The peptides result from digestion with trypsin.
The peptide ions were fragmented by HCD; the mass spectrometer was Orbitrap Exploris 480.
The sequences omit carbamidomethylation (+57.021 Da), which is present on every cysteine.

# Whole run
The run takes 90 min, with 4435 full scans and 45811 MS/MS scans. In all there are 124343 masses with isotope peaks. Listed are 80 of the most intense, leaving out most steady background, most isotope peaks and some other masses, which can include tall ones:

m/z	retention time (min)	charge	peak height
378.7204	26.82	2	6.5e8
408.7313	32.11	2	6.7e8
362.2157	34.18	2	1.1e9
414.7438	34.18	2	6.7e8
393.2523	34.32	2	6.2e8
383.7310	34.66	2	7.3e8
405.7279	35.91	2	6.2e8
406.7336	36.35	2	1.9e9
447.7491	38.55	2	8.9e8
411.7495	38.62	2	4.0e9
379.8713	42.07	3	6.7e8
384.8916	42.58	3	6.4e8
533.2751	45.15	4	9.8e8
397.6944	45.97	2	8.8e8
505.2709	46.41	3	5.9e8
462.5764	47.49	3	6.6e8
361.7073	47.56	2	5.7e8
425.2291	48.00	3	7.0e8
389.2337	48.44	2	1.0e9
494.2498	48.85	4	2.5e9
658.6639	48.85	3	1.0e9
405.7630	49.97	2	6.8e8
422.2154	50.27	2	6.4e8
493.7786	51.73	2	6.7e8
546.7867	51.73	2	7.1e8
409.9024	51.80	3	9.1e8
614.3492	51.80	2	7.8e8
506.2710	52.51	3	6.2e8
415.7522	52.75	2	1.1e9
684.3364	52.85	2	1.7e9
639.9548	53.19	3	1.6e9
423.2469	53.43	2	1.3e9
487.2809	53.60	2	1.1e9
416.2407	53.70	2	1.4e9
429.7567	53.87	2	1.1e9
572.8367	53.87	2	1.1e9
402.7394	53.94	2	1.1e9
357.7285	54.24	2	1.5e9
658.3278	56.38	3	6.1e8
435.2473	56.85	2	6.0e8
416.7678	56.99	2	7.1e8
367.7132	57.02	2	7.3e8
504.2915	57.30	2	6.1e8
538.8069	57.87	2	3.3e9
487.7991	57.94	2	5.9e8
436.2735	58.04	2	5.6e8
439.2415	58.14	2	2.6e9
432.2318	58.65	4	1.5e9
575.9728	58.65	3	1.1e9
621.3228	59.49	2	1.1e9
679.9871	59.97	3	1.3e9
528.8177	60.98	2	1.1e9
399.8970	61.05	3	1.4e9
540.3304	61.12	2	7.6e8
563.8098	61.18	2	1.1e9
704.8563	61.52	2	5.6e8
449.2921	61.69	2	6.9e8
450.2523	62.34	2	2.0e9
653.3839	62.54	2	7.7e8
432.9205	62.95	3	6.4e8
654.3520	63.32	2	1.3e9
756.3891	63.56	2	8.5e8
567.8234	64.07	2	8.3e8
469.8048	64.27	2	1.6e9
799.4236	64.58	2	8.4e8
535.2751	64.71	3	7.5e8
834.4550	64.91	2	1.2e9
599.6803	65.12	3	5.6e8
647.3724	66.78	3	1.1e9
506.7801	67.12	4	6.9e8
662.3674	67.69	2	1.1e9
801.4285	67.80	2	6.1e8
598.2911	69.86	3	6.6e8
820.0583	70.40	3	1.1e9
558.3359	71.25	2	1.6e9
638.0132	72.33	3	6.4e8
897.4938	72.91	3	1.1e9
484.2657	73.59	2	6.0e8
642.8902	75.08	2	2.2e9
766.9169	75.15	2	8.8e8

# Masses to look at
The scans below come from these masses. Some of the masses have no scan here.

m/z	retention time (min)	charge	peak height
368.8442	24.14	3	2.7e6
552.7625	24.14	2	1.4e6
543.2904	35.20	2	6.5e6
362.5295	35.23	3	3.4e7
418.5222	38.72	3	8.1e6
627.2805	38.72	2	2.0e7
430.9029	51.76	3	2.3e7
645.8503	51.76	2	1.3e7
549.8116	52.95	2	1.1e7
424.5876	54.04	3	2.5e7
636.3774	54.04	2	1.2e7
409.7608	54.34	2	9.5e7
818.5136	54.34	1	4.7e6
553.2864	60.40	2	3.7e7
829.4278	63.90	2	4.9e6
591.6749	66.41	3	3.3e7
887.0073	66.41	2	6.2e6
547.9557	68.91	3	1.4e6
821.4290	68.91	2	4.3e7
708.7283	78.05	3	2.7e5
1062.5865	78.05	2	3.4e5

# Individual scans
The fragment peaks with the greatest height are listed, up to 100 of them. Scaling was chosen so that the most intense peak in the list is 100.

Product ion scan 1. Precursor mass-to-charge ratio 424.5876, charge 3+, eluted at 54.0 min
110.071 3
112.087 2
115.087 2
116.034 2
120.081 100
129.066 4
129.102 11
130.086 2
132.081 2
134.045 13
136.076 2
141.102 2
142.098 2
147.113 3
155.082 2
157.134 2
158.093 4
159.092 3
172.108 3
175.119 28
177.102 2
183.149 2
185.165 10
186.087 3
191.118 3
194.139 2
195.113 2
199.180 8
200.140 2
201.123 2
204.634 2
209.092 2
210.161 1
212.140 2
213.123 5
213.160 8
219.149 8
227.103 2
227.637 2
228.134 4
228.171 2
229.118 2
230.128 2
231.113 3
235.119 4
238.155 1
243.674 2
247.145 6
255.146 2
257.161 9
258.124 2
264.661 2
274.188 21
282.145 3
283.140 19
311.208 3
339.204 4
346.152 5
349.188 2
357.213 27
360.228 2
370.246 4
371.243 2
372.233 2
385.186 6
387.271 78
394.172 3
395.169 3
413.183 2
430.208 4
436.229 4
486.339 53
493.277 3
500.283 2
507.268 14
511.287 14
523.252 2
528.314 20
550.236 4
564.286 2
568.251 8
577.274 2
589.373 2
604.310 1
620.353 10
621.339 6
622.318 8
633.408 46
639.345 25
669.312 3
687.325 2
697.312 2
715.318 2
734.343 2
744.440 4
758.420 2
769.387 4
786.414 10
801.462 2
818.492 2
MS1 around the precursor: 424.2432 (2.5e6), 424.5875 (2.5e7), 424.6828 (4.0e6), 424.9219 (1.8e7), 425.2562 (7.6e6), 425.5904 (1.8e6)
What it could be:
- KVEPGQFVIVR, probability 99%
Ion assignments:
- 112.09: immonium R-NH3
- 120.08: immonium F
- 155.08: internal PG
- 158.09: y1-NH3
- 175.12: y1
- 185.17: internal VI-CO
- 186.09: internal GQ
- 194.14: y3^2
- 201.12: internal VE-CO
- 209.09: internal EP-H2O
- 210.16: b2-H2O
- 213.16: internal VI
- 227.10: internal EP
- 227.64: b4^2
- 228.17: b2
- 229.12: internal VE
- 243.67: y4^2
- 247.15: b5-H2O^2
- 257.16: y2-NH3
- 274.19: y2
- 283.14: internal PGQ
- 339.20: b3-H2O
- 357.21: b3
- 360.23: internal FVI
- 370.25: y3-NH3
- 387.27: y3
- 430.21: internal PGQF
- 486.34: y4
- 493.28: b5-H2O
- 511.29: b5
- 621.34: b6-H2O
- 622.32: b6-NH3
- 633.41: y5
- 639.35: b6
- 744.44: y6-NH3
- 758.42: a7
- 769.39: b7-NH3
- 786.41: b7
- 801.46: y7-NH3
- 818.49: y7

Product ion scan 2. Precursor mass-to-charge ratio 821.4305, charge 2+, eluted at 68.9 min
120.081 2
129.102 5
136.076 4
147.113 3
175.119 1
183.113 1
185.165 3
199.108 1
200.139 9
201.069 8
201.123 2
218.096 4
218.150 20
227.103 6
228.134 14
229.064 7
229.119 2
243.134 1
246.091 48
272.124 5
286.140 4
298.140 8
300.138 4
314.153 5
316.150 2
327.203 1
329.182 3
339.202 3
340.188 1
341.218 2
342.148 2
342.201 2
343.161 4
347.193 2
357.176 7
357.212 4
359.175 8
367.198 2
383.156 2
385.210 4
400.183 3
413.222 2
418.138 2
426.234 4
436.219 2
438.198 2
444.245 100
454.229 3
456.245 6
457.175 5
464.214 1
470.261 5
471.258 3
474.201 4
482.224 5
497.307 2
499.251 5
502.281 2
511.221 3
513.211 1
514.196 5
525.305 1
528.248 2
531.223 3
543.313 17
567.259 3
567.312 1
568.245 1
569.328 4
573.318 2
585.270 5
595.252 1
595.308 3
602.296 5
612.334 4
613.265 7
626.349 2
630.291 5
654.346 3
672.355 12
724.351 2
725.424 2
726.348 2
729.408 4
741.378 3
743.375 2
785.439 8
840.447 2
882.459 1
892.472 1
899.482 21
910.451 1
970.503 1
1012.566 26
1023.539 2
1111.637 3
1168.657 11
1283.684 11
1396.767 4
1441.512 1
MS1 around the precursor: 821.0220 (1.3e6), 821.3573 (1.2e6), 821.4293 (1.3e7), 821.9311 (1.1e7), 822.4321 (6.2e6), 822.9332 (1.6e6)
What it could be:
- MNLDGVINIEVPEAK, probability 99%
Ion assignments:
- 129.10: y1-H2O
- 147.11: y1
- 199.11: internal PE-CO
- 200.14: y2-H2O
- 201.12: y2-NH3
- 218.10: a2
- 218.15: y2
- 227.10: internal PE
- 228.13: internal NL
- 229.06: b2-NH3
- 229.12: internal LD
- 243.13: internal IE
- 246.09: b2
- 272.12: internal DGV
- 286.14: internal LDG
- 298.14: internal PEA
- 327.20: internal VIN
- 329.18: y3-H2O
- 341.22: internal INI
- 342.15: b3-NH3
- 342.20: internal IEV
- 343.16: internal NLD
- 347.19: y3
- 357.18: internal NIE
- 359.18: b3
- 385.21: internal LDGV
- 400.18: internal NLDG
- 426.23: y4-H2O
- 444.25: y4
- 456.25: internal NIEV
- 457.18: b4-NH3
- 470.26: internal INIE
- 474.20: b4
- 513.21: b5-H2O
- 514.20: b5-NH3
- 525.31: y5-H2O
- 531.22: b5
- 543.31: y5
- 602.30: a6
- 613.27: b6-NH3
- 630.29: b6
- 654.35: y6-H2O
- 672.36: y6
- 726.35: b7-NH3
- 743.38: b7
- 785.44: y7
- 882.46: y8-NH3
- 899.48: y8
- 970.50: b9
- 1012.57: y9
- 1111.64: y10
- 1168.66: y11
- 1283.68: y12
- 1396.77: y13

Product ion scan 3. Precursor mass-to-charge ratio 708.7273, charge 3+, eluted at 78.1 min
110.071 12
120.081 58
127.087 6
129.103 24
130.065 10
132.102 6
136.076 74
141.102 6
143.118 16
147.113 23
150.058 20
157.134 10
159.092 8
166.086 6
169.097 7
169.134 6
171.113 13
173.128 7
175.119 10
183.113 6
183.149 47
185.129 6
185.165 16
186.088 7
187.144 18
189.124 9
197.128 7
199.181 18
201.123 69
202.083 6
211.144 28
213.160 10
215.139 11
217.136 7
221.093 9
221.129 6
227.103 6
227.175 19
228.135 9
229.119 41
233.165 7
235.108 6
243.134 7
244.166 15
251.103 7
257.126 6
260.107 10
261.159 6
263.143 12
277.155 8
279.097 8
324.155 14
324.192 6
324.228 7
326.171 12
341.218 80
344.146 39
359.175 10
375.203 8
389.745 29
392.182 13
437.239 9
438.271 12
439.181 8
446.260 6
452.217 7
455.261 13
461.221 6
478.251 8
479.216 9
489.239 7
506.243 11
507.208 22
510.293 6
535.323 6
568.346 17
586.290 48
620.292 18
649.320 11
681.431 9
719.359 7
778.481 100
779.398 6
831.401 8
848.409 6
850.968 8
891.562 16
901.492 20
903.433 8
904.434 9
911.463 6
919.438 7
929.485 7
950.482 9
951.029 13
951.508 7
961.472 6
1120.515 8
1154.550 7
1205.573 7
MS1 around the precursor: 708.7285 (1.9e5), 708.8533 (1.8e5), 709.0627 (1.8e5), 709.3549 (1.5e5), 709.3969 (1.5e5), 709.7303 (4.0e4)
What it could be:
- DLDYIVEANSLLPILNPPK, probability 99%
Ion assignments:
- 129.10: y1-H2O
- 136.08: immonium Y
- 147.11: y1
- 171.11: y3^2
- 183.15: internal LP-CO
- 185.17: internal IV-CO
- 186.09: internal AN
- 199.18: internal LL-CO
- 201.12: a2
- 202.08: internal NS
- 211.14: internal LP
- 213.16: internal IV
- 227.18: internal LL
- 228.14: y4^2
- 229.12: b2
- 244.17: y2
- 251.10: internal DY-CO
- 277.16: internal YI
- 279.10: internal DY
- 324.19: y3-NH3
- 324.23: internal LLP
- 341.22: y3
- 344.15: b3
- 389.75: y7^2
- 392.18: internal LDY
- 438.27: internal PILN
- 455.26: y4
- 479.22: a4
- 507.21: b4
- 535.32: internal PILNP
- 568.35: y5
- 620.29: b5
- 681.43: y6
- 719.36: b6
- 778.48: y7
- 848.41: b7
- 891.56: y8
- 919.44: b8
- 1120.52: b10

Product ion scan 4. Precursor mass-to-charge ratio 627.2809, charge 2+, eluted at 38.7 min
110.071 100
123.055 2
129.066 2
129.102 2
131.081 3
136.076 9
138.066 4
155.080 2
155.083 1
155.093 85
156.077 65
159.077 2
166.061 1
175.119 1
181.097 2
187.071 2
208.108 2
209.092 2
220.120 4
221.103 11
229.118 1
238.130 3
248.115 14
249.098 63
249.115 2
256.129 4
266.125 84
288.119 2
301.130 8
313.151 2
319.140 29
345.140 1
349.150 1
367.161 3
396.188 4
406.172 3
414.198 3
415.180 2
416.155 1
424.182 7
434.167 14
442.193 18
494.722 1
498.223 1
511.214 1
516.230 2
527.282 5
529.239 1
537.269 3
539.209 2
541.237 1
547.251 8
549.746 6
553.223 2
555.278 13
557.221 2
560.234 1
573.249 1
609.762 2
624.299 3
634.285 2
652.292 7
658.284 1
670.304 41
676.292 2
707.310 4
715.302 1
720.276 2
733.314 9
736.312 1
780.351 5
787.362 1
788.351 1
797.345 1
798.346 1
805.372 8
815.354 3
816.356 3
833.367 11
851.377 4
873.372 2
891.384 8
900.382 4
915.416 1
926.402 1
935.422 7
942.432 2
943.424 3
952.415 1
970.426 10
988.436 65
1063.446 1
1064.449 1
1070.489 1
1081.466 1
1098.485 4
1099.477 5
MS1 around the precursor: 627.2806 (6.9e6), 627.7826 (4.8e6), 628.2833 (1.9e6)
What it could be:
- HQPGTGEIDYH, probability 99%
Ion assignments:
- 110.07: immonium H
- 131.08: internal GT-CO
- 136.08: immonium Y
- 138.07: y1-H2O
- 155.08: internal PG
- 156.08: y1
- 159.08: internal GT
- 187.07: internal GE
- 229.12: internal ID
- 238.13: a2
- 248.12: b2-H2O
- 249.10: b2-NH3
- 256.13: internal PGT
- 266.13: b2
- 288.12: internal TGE
- 301.13: y2-H2O
- 313.15: internal PGTG
- 319.14: y2
- 345.14: internal GTGE
- 367.16: y6^2
- 415.18: internal GEID
- 416.16: y3-H2O
- 434.17: y3
- 442.19: internal PGTGE
- 494.72: y9^2
- 529.24: y4-H2O
- 541.24: b10-NH3^2
- 547.25: y4
- 549.75: b10^2
- 555.28: internal PGTGEI
- 658.28: y5-H2O
- 676.29: y5
- 707.31: b7
- 715.30: y6-H2O
- 733.31: y6
- 816.36: y7-H2O
- 873.37: y8-H2O
- 891.38: y8
- 935.42: b9
- 970.43: y9-H2O
- 988.44: y9
- 1070.49: a10
- 1081.47: b10-NH3
- 1098.49: b10
- 1099.48: y10-NH3

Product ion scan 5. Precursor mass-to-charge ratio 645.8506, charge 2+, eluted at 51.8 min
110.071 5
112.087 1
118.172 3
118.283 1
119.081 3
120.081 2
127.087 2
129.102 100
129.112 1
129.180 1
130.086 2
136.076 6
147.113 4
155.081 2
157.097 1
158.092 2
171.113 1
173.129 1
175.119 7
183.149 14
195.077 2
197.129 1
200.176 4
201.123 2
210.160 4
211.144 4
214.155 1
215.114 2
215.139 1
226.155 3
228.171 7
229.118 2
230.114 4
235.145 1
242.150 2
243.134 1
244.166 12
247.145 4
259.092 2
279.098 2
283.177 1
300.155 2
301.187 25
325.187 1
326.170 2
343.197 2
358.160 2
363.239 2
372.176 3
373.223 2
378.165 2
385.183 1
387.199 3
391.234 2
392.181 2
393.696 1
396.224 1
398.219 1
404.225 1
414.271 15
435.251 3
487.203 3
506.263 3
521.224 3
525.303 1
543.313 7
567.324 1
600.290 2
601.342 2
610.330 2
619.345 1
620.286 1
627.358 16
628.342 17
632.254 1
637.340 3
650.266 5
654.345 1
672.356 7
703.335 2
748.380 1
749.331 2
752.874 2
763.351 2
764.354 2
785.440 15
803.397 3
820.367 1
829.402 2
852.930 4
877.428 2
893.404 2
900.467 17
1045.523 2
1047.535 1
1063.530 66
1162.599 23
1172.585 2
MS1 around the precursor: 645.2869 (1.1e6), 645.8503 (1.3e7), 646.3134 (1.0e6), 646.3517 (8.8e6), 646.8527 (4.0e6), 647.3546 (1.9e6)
What it could be:
- KVYDLEEIGPK, probability 99%
Ion assignments:
- 127.09: internal GP-CO
- 129.10: y1-H2O
- 130.09: y1-NH3
- 136.08: immonium Y
- 147.11: y1
- 155.08: internal GP
- 171.11: internal IG
- 200.18: a2
- 201.12: internal DL-CO
- 210.16: b2-H2O
- 211.14: b2-NH3
- 215.14: internal LE-CO
- 226.16: y2-H2O
- 228.17: b2
- 229.12: internal DL
- 243.13: internal LE
- 244.17: y2
- 259.09: internal EE
- 279.10: internal YD
- 283.18: y3-H2O
- 300.16: internal EIG
- 301.19: y3
- 358.16: internal DLE
- 363.24: a3
- 372.18: internal LEE
- 373.22: b3-H2O
- 378.17: internal VYD
- 391.23: b3
- 392.18: internal YDL
- 414.27: y4
- 487.20: internal DLEE
- 506.26: b4
- 521.22: internal YDLE
- 525.30: y5-H2O
- 543.31: y5
- 619.35: b5
- 637.34: precursor-NH3^2
- 654.35: y6-H2O
- 672.36: y6
- 748.38: b6
- 785.44: y7
- 877.43: b7
- 900.47: y8
- 1045.52: y9-H2O
- 1047.54: b9
- 1063.53: y9
- 1162.60: y10

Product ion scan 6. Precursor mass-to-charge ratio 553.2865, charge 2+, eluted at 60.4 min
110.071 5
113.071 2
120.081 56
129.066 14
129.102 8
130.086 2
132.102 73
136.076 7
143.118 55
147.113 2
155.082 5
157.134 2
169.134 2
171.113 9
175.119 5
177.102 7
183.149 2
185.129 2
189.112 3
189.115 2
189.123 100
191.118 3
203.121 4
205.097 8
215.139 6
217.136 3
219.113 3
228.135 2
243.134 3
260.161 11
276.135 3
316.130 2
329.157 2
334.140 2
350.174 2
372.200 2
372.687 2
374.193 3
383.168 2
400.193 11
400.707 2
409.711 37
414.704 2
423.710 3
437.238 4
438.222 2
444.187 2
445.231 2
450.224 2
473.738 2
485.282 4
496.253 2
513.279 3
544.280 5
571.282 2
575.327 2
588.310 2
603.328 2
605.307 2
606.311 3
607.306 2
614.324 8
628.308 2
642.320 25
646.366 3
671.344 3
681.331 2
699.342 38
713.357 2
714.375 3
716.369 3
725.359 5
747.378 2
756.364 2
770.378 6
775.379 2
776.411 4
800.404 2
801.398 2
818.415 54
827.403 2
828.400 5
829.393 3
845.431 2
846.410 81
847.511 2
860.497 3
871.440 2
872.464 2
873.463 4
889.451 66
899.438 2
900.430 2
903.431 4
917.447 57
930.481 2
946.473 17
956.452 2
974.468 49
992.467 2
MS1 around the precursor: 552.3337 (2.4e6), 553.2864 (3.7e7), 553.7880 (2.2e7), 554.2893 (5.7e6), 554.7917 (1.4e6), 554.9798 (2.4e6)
What it could be:
- AGDRIEGFAGL, probability 99%
Ion assignments:
- 120.08: immonium F
- 129.07: b2
- 132.10: y1
- 171.11: y2-H2O
- 177.10: internal GF-CO
- 189.12: y2
- 191.12: internal FA-CO
- 205.10: internal GF
- 215.14: internal IE-CO
- 219.11: internal FA
- 243.13: internal IE
- 260.16: y3
- 276.14: internal GFA
- 316.13: internal EGF-H2O
- 329.16: internal GDR
- 334.14: internal EGF
- 350.17: b7^2
- 372.20: a4
- 383.17: b4-NH3
- 400.19: b4
- 414.70: b8-H2O^2
- 423.71: b8^2
- 450.22: b9-H2O^2
- 485.28: a5
- 496.25: b5-NH3
- 513.28: b5
- 544.28: precursor-H2O^2
- 614.32: a6
- 642.32: b6
- 671.34: a7
- 681.33: b7-H2O
- 699.34: b7
- 818.42: a8
- 828.40: b8-H2O
- 846.41: b8
- 889.45: a9
- 899.44: b9-H2O
- 917.45: b9
- 946.47: a10
- 956.45: b10-H2O
- 974.47: b10

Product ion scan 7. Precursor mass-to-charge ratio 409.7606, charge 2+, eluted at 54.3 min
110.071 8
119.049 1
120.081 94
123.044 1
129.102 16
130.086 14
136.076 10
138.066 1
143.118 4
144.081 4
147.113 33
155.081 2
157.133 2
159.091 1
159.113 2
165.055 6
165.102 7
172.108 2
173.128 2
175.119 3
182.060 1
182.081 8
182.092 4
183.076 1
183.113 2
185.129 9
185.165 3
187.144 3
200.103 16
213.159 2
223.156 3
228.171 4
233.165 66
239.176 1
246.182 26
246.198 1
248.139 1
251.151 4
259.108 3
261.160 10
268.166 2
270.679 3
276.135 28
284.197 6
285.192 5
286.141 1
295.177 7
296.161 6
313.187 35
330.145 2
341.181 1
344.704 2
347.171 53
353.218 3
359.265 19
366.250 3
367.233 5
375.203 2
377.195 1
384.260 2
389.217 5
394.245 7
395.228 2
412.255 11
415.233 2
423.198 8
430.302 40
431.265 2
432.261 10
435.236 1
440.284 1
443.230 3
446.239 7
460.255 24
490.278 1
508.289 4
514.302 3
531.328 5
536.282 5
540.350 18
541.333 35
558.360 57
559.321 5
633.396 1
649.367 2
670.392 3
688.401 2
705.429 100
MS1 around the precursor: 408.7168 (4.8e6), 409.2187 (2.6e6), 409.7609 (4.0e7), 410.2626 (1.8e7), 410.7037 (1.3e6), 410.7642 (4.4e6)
What it could be:
- IFQALVK, probability 99%
Ion assignments:
- 120.08: immonium F
- 129.10: y1-H2O
- 130.09: y1-NH3
- 147.11: y1
- 157.13: internal AL-CO
- 172.11: internal QA-CO
- 185.13: internal AL
- 185.17: internal LV-CO
- 200.10: internal QA
- 213.16: internal LV
- 228.17: y2-H2O
- 233.17: a2
- 246.18: y2
- 248.14: internal FQ-CO
- 261.16: b2
- 276.14: internal FQ
- 284.20: internal ALV
- 313.19: internal QAL
- 344.70: y6-NH3^2
- 347.17: internal FQA
- 353.22: y6^2
- 359.27: y3
- 389.22: b3
- 412.26: internal QALV
- 430.30: y4
- 432.26: a4
- 443.23: b4-NH3
- 460.26: b4
- 541.33: y5-NH3
- 558.36: y5
- 688.40: y6-NH3
- 705.43: y6

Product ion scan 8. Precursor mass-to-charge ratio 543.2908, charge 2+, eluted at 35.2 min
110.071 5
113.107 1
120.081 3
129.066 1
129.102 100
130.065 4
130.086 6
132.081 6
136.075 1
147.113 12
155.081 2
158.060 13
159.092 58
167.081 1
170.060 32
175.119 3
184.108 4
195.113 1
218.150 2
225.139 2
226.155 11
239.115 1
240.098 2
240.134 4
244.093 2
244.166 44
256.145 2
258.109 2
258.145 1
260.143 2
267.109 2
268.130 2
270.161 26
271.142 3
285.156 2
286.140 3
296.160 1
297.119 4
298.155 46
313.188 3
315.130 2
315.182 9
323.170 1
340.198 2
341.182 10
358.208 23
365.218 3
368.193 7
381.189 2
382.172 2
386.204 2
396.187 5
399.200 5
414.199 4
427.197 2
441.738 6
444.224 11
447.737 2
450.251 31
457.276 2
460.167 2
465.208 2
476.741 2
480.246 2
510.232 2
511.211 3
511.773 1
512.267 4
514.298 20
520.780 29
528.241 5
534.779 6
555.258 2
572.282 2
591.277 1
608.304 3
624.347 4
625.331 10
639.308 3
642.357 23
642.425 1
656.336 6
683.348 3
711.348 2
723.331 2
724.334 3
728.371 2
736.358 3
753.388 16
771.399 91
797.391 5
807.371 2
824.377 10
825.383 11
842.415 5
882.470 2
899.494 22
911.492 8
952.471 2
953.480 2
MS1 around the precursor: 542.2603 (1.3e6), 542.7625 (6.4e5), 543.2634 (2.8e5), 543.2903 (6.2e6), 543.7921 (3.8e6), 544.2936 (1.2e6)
What it could be:
- WKEQGVNPK, probability 99%
Ion assignments:
- 129.10: y1-H2O
- 130.09: y1-NH3
- 147.11: y1
- 159.09: immonium W
- 226.16: y2-H2O
- 240.10: internal EQ-H2O
- 240.13: internal KE-H2O
- 244.17: y2
- 258.11: internal EQ
- 258.15: internal KE
- 271.14: internal GVN
- 285.16: internal QGV
- 297.12: internal EQG-H2O
- 298.16: b2-NH3
- 315.13: internal EQG
- 315.18: b2
- 340.20: y3-H2O
- 341.18: y3-NH3
- 358.21: y3
- 368.19: internal GVNP
- 386.20: y7^2
- 399.20: internal QGVN
- 414.20: internal EQGV
- 427.20: b3-NH3
- 441.74: y8-NH3^2
- 444.22: b3
- 450.25: y8^2
- 457.28: y4
- 514.30: y5
- 534.78: precursor-NH3^2
- 555.26: b4-NH3
- 572.28: b4
- 625.33: y6-NH3
- 642.36: y6
- 711.35: b6-NH3
- 728.37: b6
- 753.39: y7-H2O
- 771.40: y7
- 825.38: b7-NH3
- 842.42: b7
- 882.47: y8-NH3
- 899.49: y8
Likely also present: MKTDQDFAK [z=2] - y2 218.15, b2 260.14, y3 365.22, y4 480.25, y5 608.30, y6 723.33, y7 824.38, y8 952.47

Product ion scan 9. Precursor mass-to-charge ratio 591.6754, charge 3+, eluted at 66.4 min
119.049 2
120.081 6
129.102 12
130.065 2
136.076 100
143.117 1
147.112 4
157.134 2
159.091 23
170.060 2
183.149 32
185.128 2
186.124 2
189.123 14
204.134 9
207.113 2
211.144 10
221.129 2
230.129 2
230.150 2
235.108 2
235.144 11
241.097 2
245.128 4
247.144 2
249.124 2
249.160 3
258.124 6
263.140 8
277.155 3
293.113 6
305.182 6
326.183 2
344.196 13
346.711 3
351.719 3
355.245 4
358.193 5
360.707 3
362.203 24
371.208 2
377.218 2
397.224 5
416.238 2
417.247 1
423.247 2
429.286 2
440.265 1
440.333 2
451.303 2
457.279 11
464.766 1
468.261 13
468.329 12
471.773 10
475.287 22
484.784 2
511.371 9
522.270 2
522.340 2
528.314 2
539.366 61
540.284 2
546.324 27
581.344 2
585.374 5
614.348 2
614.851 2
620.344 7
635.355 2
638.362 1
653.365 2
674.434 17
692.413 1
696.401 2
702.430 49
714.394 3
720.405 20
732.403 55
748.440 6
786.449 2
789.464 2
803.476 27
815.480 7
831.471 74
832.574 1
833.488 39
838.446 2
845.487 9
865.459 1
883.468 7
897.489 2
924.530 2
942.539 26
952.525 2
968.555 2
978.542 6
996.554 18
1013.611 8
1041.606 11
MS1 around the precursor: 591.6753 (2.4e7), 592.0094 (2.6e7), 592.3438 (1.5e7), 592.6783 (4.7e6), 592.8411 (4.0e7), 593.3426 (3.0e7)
What it could be:
- RVVIAYEPIWAIGTGK, probability 99%
Ion assignments:
- 120.08: b2-NH3^2
- 129.10: y1-H2O
- 136.08: immonium Y
- 147.11: y1
- 157.13: internal IA-CO
- 159.09: immonium W
- 183.15: internal PI-CO
- 185.13: internal IA
- 186.12: y2-H2O
- 204.13: y2
- 207.11: internal AY-CO
- 211.14: internal PI
- 230.13: internal WA-CO
- 235.11: internal AY
- 258.12: internal WA
- 293.11: internal YE
- 305.18: y3
- 344.20: y4-H2O
- 351.72: b6^2
- 355.25: b3
- 358.19: y7-NH3^2
- 362.20: y4
- 371.21: internal IWA
- 397.22: internal PIW
- 416.24: b7^2
- 423.25: y8^2
- 440.33: a4
- 451.30: b4-NH3
- 457.28: y5-H2O
- 464.77: b8^2
- 468.26: internal PIWA
- 468.33: b4
- 471.77: y9^2
- 475.29: y5
- 511.37: a5
- 522.34: b5-NH3
- 528.31: y6-H2O
- 539.37: b5
- 546.32: y6
- 581.34: internal PIWAI
- 614.35: b10^2
- 614.85: b10^2 iso1
- 638.36: internal PIWAIG
- 674.43: a6
- 702.43: b6
- 714.39: y7-H2O
- 732.40: y7
- 803.48: a7
- 831.47: b7
- 845.49: y8
- 924.53: y9-H2O
- 942.54: y9
- 1013.61: a9
- 1041.61: b9

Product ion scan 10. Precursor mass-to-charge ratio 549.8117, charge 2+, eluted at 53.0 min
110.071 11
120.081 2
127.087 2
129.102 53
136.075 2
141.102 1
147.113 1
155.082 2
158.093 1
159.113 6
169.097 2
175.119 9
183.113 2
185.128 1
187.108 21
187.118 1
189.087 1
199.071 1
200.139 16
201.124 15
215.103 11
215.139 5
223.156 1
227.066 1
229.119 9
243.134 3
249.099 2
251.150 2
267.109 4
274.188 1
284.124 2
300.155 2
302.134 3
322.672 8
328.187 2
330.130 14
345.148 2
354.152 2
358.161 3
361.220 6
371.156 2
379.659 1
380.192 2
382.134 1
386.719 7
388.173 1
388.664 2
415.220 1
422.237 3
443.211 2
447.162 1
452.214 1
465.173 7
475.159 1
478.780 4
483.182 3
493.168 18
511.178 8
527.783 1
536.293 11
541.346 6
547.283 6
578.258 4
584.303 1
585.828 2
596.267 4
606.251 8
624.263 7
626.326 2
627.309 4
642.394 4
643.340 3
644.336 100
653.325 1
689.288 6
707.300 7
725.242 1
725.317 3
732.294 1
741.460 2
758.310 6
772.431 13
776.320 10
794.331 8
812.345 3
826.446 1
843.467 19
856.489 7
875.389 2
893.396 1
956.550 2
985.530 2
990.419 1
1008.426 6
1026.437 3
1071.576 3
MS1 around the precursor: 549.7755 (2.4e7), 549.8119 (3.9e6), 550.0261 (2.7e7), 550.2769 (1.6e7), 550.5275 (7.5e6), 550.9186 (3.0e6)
What it could be:
- LEDVTPGIVR, probability 90%
Ion assignments:
- 158.09: y1-NH3
- 175.12: y1
- 215.14: a2
- 243.13: b2
- 274.19: y2
- 358.16: b3
- 541.35: y5
- 642.39: y6
- 741.46: y7
- 856.49: y8
- 985.53: y9
Likely also present: EDEHLTSVDVDIAKPGESVR [z=4] - y3 361.22, b4 511.18, y5 547.28, b5 624.26, y6 644.34, y7 772.43, b7 812.35, y8 843.47, y9 956.55, b9 1026.44, y10 1071.58

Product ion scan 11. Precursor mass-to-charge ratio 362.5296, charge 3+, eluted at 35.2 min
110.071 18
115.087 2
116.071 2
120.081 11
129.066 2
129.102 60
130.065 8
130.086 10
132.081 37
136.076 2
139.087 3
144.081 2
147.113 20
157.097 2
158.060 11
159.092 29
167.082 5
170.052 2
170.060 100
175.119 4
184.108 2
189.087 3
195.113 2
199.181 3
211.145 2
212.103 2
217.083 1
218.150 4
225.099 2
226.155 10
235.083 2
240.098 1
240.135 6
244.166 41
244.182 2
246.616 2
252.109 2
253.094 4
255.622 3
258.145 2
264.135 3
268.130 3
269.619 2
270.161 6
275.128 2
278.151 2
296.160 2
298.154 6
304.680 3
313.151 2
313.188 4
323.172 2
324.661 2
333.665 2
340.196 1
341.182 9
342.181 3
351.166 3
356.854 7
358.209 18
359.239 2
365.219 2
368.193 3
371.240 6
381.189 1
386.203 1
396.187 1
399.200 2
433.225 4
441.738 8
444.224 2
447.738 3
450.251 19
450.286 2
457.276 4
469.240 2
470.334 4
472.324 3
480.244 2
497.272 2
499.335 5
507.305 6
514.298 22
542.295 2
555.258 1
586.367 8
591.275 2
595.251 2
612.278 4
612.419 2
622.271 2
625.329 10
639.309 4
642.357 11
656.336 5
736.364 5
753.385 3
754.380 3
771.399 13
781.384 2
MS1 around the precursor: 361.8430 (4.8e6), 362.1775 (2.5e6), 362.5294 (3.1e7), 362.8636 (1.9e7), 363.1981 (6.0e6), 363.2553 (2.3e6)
The same neutral mass as scan 8, at another charge and at about the same time. Recurring here: scan 8's y2, y3, y4, y5, y6, y7, y7^2 and y8^2.
What it could be:
- WKEQGVNPK, probability 99%
Ion assignments:
- 129.10: y1-H2O
- 130.09: y1-NH3
- 147.11: y1
- 159.09: immonium W
- 226.16: y2-H2O
- 244.17: y2
- 298.15: b2-NH3
- 340.20: y3-H2O
- 341.18: y3-NH3
- 356.85: precursor-NH3^3
- 358.21: y3
- 368.19: internal GVNP
- 386.20: y7^2
- 399.20: internal QGVN
- 441.74: y8-NH3^2
- 444.22: b3
- 450.25: y8^2
- 457.28: y4
- 497.27: y5-NH3
- 514.30: y5
- 555.26: b4-NH3
- 612.28: b5-NH3
- 625.33: y6-NH3
- 642.36: y6
- 753.39: y7-H2O
- 754.38: y7-NH3
- 771.40: y7

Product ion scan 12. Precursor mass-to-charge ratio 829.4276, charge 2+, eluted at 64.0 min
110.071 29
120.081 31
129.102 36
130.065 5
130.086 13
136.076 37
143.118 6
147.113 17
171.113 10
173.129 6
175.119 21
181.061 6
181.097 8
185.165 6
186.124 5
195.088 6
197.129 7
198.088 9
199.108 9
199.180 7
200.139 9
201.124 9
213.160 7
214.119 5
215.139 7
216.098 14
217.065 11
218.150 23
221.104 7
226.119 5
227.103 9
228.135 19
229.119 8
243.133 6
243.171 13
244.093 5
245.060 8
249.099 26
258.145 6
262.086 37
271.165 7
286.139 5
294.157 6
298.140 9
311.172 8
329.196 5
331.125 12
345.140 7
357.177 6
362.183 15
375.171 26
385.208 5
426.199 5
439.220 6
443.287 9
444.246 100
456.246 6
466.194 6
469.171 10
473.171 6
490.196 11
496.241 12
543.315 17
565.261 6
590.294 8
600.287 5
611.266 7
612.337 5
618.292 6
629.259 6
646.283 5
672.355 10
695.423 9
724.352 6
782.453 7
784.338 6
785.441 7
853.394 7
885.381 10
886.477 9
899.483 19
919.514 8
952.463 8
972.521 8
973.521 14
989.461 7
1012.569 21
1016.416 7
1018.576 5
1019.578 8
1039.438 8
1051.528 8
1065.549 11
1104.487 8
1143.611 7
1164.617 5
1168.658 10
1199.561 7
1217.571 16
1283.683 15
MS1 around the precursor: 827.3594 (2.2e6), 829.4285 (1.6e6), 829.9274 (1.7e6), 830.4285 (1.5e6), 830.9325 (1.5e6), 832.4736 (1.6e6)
Against scan 2, the neutral mass is about 15.99 Da heavier. Recurring here: that scan's y4, y5, y6, y7, y8, y9, y11 and y12. Moved by the same mass: scan 2's b2 to 262.09, b3 to 375.17, b4 to 490.20, b6 to 646.28.
What it could be:
- M[+15.9949]NLDGVINIEVPEAK, probability 99%
Ion assignments:
- 129.10: y1-H2O
- 130.09: y1-NH3
- 147.11: y1
- 198.09: b2-CH4SO
- 200.14: y2-H2O
- 201.12: y2-NH3
- 218.15: y2
- 245.06: b2-NH3
- 262.09: b2
- 286.14: internal LDG
- 298.14: internal PEA
- 311.17: b3-CH4SO
- 357.18: internal NIE
- 375.17: b3
- 385.21: internal LDGV
- 426.20: b4-CH4SO
- 444.25: y4
- 456.25: internal NIEV
- 473.17: b4-NH3
- 490.20: b4
- 543.32: y5
- 618.29: a6
- 629.26: b6-NH3
- 646.28: b6
- 672.36: y6
- 785.44: y7
- 899.48: y8
- 1012.57: y9
- 1168.66: y11
- 1283.68: y12

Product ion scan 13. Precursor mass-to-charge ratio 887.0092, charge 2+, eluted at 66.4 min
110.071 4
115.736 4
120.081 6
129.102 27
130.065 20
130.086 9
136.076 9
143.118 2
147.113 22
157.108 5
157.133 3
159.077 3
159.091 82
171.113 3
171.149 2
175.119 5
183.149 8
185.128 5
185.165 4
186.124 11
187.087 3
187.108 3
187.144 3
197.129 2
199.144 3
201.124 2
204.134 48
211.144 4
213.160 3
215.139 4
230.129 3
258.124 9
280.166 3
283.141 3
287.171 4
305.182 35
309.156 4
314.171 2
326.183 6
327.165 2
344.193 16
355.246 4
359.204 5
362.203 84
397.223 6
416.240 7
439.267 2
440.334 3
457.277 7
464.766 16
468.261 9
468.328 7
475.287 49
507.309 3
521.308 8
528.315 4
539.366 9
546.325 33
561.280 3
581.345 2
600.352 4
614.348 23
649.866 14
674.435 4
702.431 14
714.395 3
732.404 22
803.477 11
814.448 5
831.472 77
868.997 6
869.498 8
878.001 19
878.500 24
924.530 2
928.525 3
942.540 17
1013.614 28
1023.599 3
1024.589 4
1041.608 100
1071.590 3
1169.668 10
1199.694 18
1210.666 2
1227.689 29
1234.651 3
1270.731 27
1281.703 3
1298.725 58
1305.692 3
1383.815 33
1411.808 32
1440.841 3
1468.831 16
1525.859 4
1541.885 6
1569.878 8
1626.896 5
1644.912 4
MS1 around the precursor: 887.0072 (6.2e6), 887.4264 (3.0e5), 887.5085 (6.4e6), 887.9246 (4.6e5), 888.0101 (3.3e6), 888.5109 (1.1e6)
The same neutral mass as scan 9, in a different charge state and at about the same time. Shared peaks include that scan's y1, y2, y3, y4, y5, y6, y7 and y9.
What it could be:
- RVVIAYEPIWAIGTGK, probability 99%
Ion assignments:
- 129.10: y1-H2O
- 130.09: y1-NH3
- 136.08: immonium Y
- 143.12: internal IG-CO
- 147.11: y1
- 157.13: internal IA-CO
- 159.08: internal GT
- 159.09: immonium W
- 171.11: internal IG
- 171.15: internal VV-CO
- 183.15: internal PI-CO
- 185.13: internal IA
- 185.17: internal VI-CO
- 186.12: y2-H2O
- 187.11: y2-NH3
- 199.14: internal VV
- 204.13: y2
- 211.14: internal PI
- 213.16: internal VI
- 230.13: internal WA-CO
- 258.12: internal WA
- 287.17: y3-H2O
- 305.18: y3
- 344.19: y4-H2O
- 355.25: b3
- 362.20: y4
- 397.22: internal PIW
- 440.33: a4
- 457.28: y5-H2O
- 464.77: b8^2
- 468.26: internal PIWA
- 468.33: b4
- 475.29: y5
- 521.31: b9^2
- 528.32: y6-H2O
- 539.37: b5
- 546.33: y6
- 581.35: internal PIWAI
- 614.35: b10^2
- 649.87: b11^2
- 674.44: a6
- 702.43: b6
- 714.40: y7-H2O
- 732.40: y7
- 803.48: a7
- 814.45: b7-NH3
- 831.47: b7
- 878.00: precursor-H2O^2
- 878.50: precursor-NH3^2
- 924.53: y9-H2O
- 928.53: b8
- 942.54: y9
- 1013.61: a9
- 1023.60: b9-H2O
- 1024.59: b9-NH3
- 1041.61: b9
- 1071.59: y10
- 1199.69: a10
- 1210.67: b10-NH3
- 1227.69: b10
- 1234.65: y11
- 1270.73: a11
- 1281.70: b11-NH3
- 1298.73: b11
- 1305.69: y12
- 1383.82: a12
- 1411.81: b12
- 1440.84: a13
- 1468.83: b13
- 1541.89: a14
- 1569.88: b14
- 1626.90: b15

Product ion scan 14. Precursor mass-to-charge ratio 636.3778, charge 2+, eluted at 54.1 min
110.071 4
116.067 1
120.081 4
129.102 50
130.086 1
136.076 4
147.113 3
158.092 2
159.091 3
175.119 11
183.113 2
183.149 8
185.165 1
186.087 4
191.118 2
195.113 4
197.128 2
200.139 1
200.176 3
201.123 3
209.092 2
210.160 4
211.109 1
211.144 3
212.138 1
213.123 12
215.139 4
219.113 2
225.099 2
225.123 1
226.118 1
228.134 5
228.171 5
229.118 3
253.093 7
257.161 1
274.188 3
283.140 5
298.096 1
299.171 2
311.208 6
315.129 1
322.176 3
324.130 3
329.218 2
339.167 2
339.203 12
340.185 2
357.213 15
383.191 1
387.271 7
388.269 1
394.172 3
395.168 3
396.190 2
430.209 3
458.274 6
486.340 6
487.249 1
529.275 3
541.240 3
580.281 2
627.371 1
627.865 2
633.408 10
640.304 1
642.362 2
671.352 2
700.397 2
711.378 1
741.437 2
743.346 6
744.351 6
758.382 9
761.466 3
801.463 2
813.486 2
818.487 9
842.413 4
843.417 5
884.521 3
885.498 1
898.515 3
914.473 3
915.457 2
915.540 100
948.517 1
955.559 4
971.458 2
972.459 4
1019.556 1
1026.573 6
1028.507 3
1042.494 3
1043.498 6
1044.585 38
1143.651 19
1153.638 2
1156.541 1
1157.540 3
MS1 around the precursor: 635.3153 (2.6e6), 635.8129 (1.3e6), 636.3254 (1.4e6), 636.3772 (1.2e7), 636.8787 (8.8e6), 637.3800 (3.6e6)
Same neutral mass as scan 1, in a different charge state and at about the same time. Shared peaks include that scan's b2, b3, y1, y2, y3, y4, y5 and y7.
What it could be:
- KVEPGQFVIVR, probability 99%
Ion assignments:
- 120.08: immonium F
- 158.09: y1-NH3
- 175.12: y1
- 186.09: internal GQ
- 200.18: a2
- 201.12: internal VE-CO
- 210.16: b2-H2O
- 211.11: internal VE-H2O
- 211.14: b2-NH3
- 228.17: b2
- 229.12: internal VE
- 257.16: y2-NH3
- 274.19: y2
- 283.14: internal PGQ
- 329.22: a3
- 339.20: b3-H2O
- 340.19: b3-NH3
- 357.21: b3
- 383.19: internal VEPG
- 387.27: y3
- 430.21: internal PGQF
- 458.27: y8^2
- 486.34: y4
- 529.28: internal PGQFV
- 627.37: precursor-H2O^2
- 627.87: precursor-NH3^2
- 633.41: y5
- 642.36: internal PGQFVI
- 761.47: y6
- 801.46: y7-NH3
- 818.49: y7
- 898.52: y8-NH3
- 915.54: y8
- 1026.57: y9-H2O
- 1044.59: y9
- 1143.65: y10

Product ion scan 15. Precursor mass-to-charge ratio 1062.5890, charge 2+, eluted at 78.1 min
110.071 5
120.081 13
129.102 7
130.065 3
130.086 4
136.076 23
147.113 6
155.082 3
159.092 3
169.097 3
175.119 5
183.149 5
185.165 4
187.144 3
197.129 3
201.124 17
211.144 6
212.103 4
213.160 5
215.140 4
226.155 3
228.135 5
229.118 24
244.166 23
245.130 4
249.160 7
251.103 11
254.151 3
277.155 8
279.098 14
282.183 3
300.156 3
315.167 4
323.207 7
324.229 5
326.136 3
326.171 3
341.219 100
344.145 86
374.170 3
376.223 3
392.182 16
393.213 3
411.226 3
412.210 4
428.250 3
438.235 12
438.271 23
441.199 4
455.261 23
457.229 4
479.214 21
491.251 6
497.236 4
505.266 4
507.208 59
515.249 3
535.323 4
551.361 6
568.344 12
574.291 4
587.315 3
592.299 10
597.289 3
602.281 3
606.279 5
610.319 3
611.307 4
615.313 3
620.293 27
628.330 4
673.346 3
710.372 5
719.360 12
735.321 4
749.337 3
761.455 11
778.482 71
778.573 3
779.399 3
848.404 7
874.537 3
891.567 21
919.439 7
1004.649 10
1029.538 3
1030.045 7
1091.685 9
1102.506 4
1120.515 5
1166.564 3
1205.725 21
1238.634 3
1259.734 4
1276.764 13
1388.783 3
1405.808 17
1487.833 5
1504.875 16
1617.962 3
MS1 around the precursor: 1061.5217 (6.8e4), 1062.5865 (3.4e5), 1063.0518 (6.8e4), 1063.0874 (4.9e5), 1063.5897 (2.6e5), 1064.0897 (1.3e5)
The same neutral mass as scan 3, in a different charge state and at about the same time. Shared peaks include scan 3's b10, y1, y2, y3, y4, y5, y7 and y8.
What it could be:
- DLDYIVEANSLLPILNPPK, probability 90%
Ion assignments:
- 129.10: y1-H2O
- 130.09: y1-NH3
- 136.08: immonium Y
- 147.11: y1
- 183.15: internal LP-CO
- 185.17: internal IV-CO
- 201.12: a2
- 211.14: internal LP
- 212.10: internal NP
- 213.16: internal IV
- 226.16: y2-H2O
- 228.14: internal LN
- 229.12: b2
- 244.17: y2
- 249.16: internal YI-CO
- 251.10: internal DY-CO
- 277.16: internal YI
- 279.10: internal DY
- 300.16: internal VEA
- 315.17: internal NSL
- 323.21: y3-H2O
- 324.23: internal LLP
- 326.14: b3-H2O
- 341.22: y3
- 344.15: b3
- 376.22: internal YIV
- 392.18: internal LDY
- 428.25: internal NSLL
- 438.24: y4-NH3
- 438.27: internal PILN
- 455.26: y4
- 479.21: a4
- 491.25: internal DYIV
- 505.27: internal LDYI
- 507.21: b4
- 535.32: internal PILNP
- 568.34: y5
- 592.30: a5
- 602.28: b5-H2O
- 620.29: b5
- 719.36: b6
- 761.46: y7-NH3
- 778.48: y7
- 848.40: b7
- 874.54: y8-NH3
- 891.57: y8
- 919.44: b8
- 1004.65: y9
- 1091.69: y10
- 1102.51: b10-H2O
- 1120.52: b10
- 1205.73: y11
- 1259.73: y12-NH3
- 1276.76: y12
- 1388.78: y13-NH3
- 1405.81: y13
- 1504.88: y14
- 1617.96: y15

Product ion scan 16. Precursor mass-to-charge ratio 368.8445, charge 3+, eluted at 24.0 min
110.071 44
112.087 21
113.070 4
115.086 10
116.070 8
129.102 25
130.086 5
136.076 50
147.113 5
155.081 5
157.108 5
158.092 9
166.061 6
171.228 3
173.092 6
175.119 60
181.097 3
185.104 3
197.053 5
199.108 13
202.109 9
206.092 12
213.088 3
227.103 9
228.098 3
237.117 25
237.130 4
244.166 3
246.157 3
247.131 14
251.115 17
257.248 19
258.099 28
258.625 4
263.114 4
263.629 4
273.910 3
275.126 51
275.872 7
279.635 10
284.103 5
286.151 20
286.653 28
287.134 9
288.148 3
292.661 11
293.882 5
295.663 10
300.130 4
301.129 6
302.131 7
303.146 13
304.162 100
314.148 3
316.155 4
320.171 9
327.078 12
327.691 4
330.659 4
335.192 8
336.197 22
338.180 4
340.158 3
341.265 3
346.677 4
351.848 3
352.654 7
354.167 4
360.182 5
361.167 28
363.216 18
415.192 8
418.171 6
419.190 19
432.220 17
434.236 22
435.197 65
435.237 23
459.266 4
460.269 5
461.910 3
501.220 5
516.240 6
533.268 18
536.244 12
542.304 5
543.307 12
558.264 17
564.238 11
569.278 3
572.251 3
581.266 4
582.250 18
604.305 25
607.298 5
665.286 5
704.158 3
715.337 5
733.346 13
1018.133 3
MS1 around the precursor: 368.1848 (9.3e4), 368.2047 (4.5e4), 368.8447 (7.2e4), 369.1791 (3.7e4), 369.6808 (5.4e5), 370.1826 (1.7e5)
What it could be:
- HHPEATQER, probability 99%
Ion assignments:
- 110.07: immonium H
- 112.09: immonium R-NH3
- 157.11: y1-H2O
- 158.09: y1-NH3
- 175.12: y1
- 247.13: a2
- 251.12: b4^2
- 258.63: y4-NH3^2
- 275.13: b2
- 286.15: y2-H2O
- 287.13: y2-NH3
- 304.16: y2
- 354.17: b3-H2O
- 415.19: y3-NH3
- 432.22: y3
- 435.20: internal HPEA
- 501.22: b4
- 516.24: y4-NH3
- 533.27: y4
- 604.31: y5
- 715.34: y6-H2O
- 733.35: y6

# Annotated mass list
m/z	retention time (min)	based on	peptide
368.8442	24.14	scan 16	HHPEATQER
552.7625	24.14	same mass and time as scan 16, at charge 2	HHPEATQER
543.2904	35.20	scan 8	WKEQGVNPK
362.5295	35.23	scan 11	WKEQGVNPK
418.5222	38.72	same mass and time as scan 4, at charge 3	HQPGTGEIDYH
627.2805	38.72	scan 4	HQPGTGEIDYH
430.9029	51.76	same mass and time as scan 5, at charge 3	KVYDLEEIGPK
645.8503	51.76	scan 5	KVYDLEEIGPK
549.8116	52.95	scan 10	LEDVTPGIVR
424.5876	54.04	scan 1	KVEPGQFVIVR
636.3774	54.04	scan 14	KVEPGQFVIVR
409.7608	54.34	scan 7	IFQALVK
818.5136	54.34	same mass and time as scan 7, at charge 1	IFQALVK
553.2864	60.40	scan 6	AGDRIEGFAGL
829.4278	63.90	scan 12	M[+15.9949]NLDGVINIEVPEAK
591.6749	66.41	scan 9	RVVIAYEPIWAIGTGK
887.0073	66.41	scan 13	RVVIAYEPIWAIGTGK
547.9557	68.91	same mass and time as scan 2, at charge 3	MNLDGVINIEVPEAK
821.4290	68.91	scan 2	MNLDGVINIEVPEAK
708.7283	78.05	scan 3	DLDYIVEANSLLPILNPPK
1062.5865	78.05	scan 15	DLDYIVEANSLLPILNPPK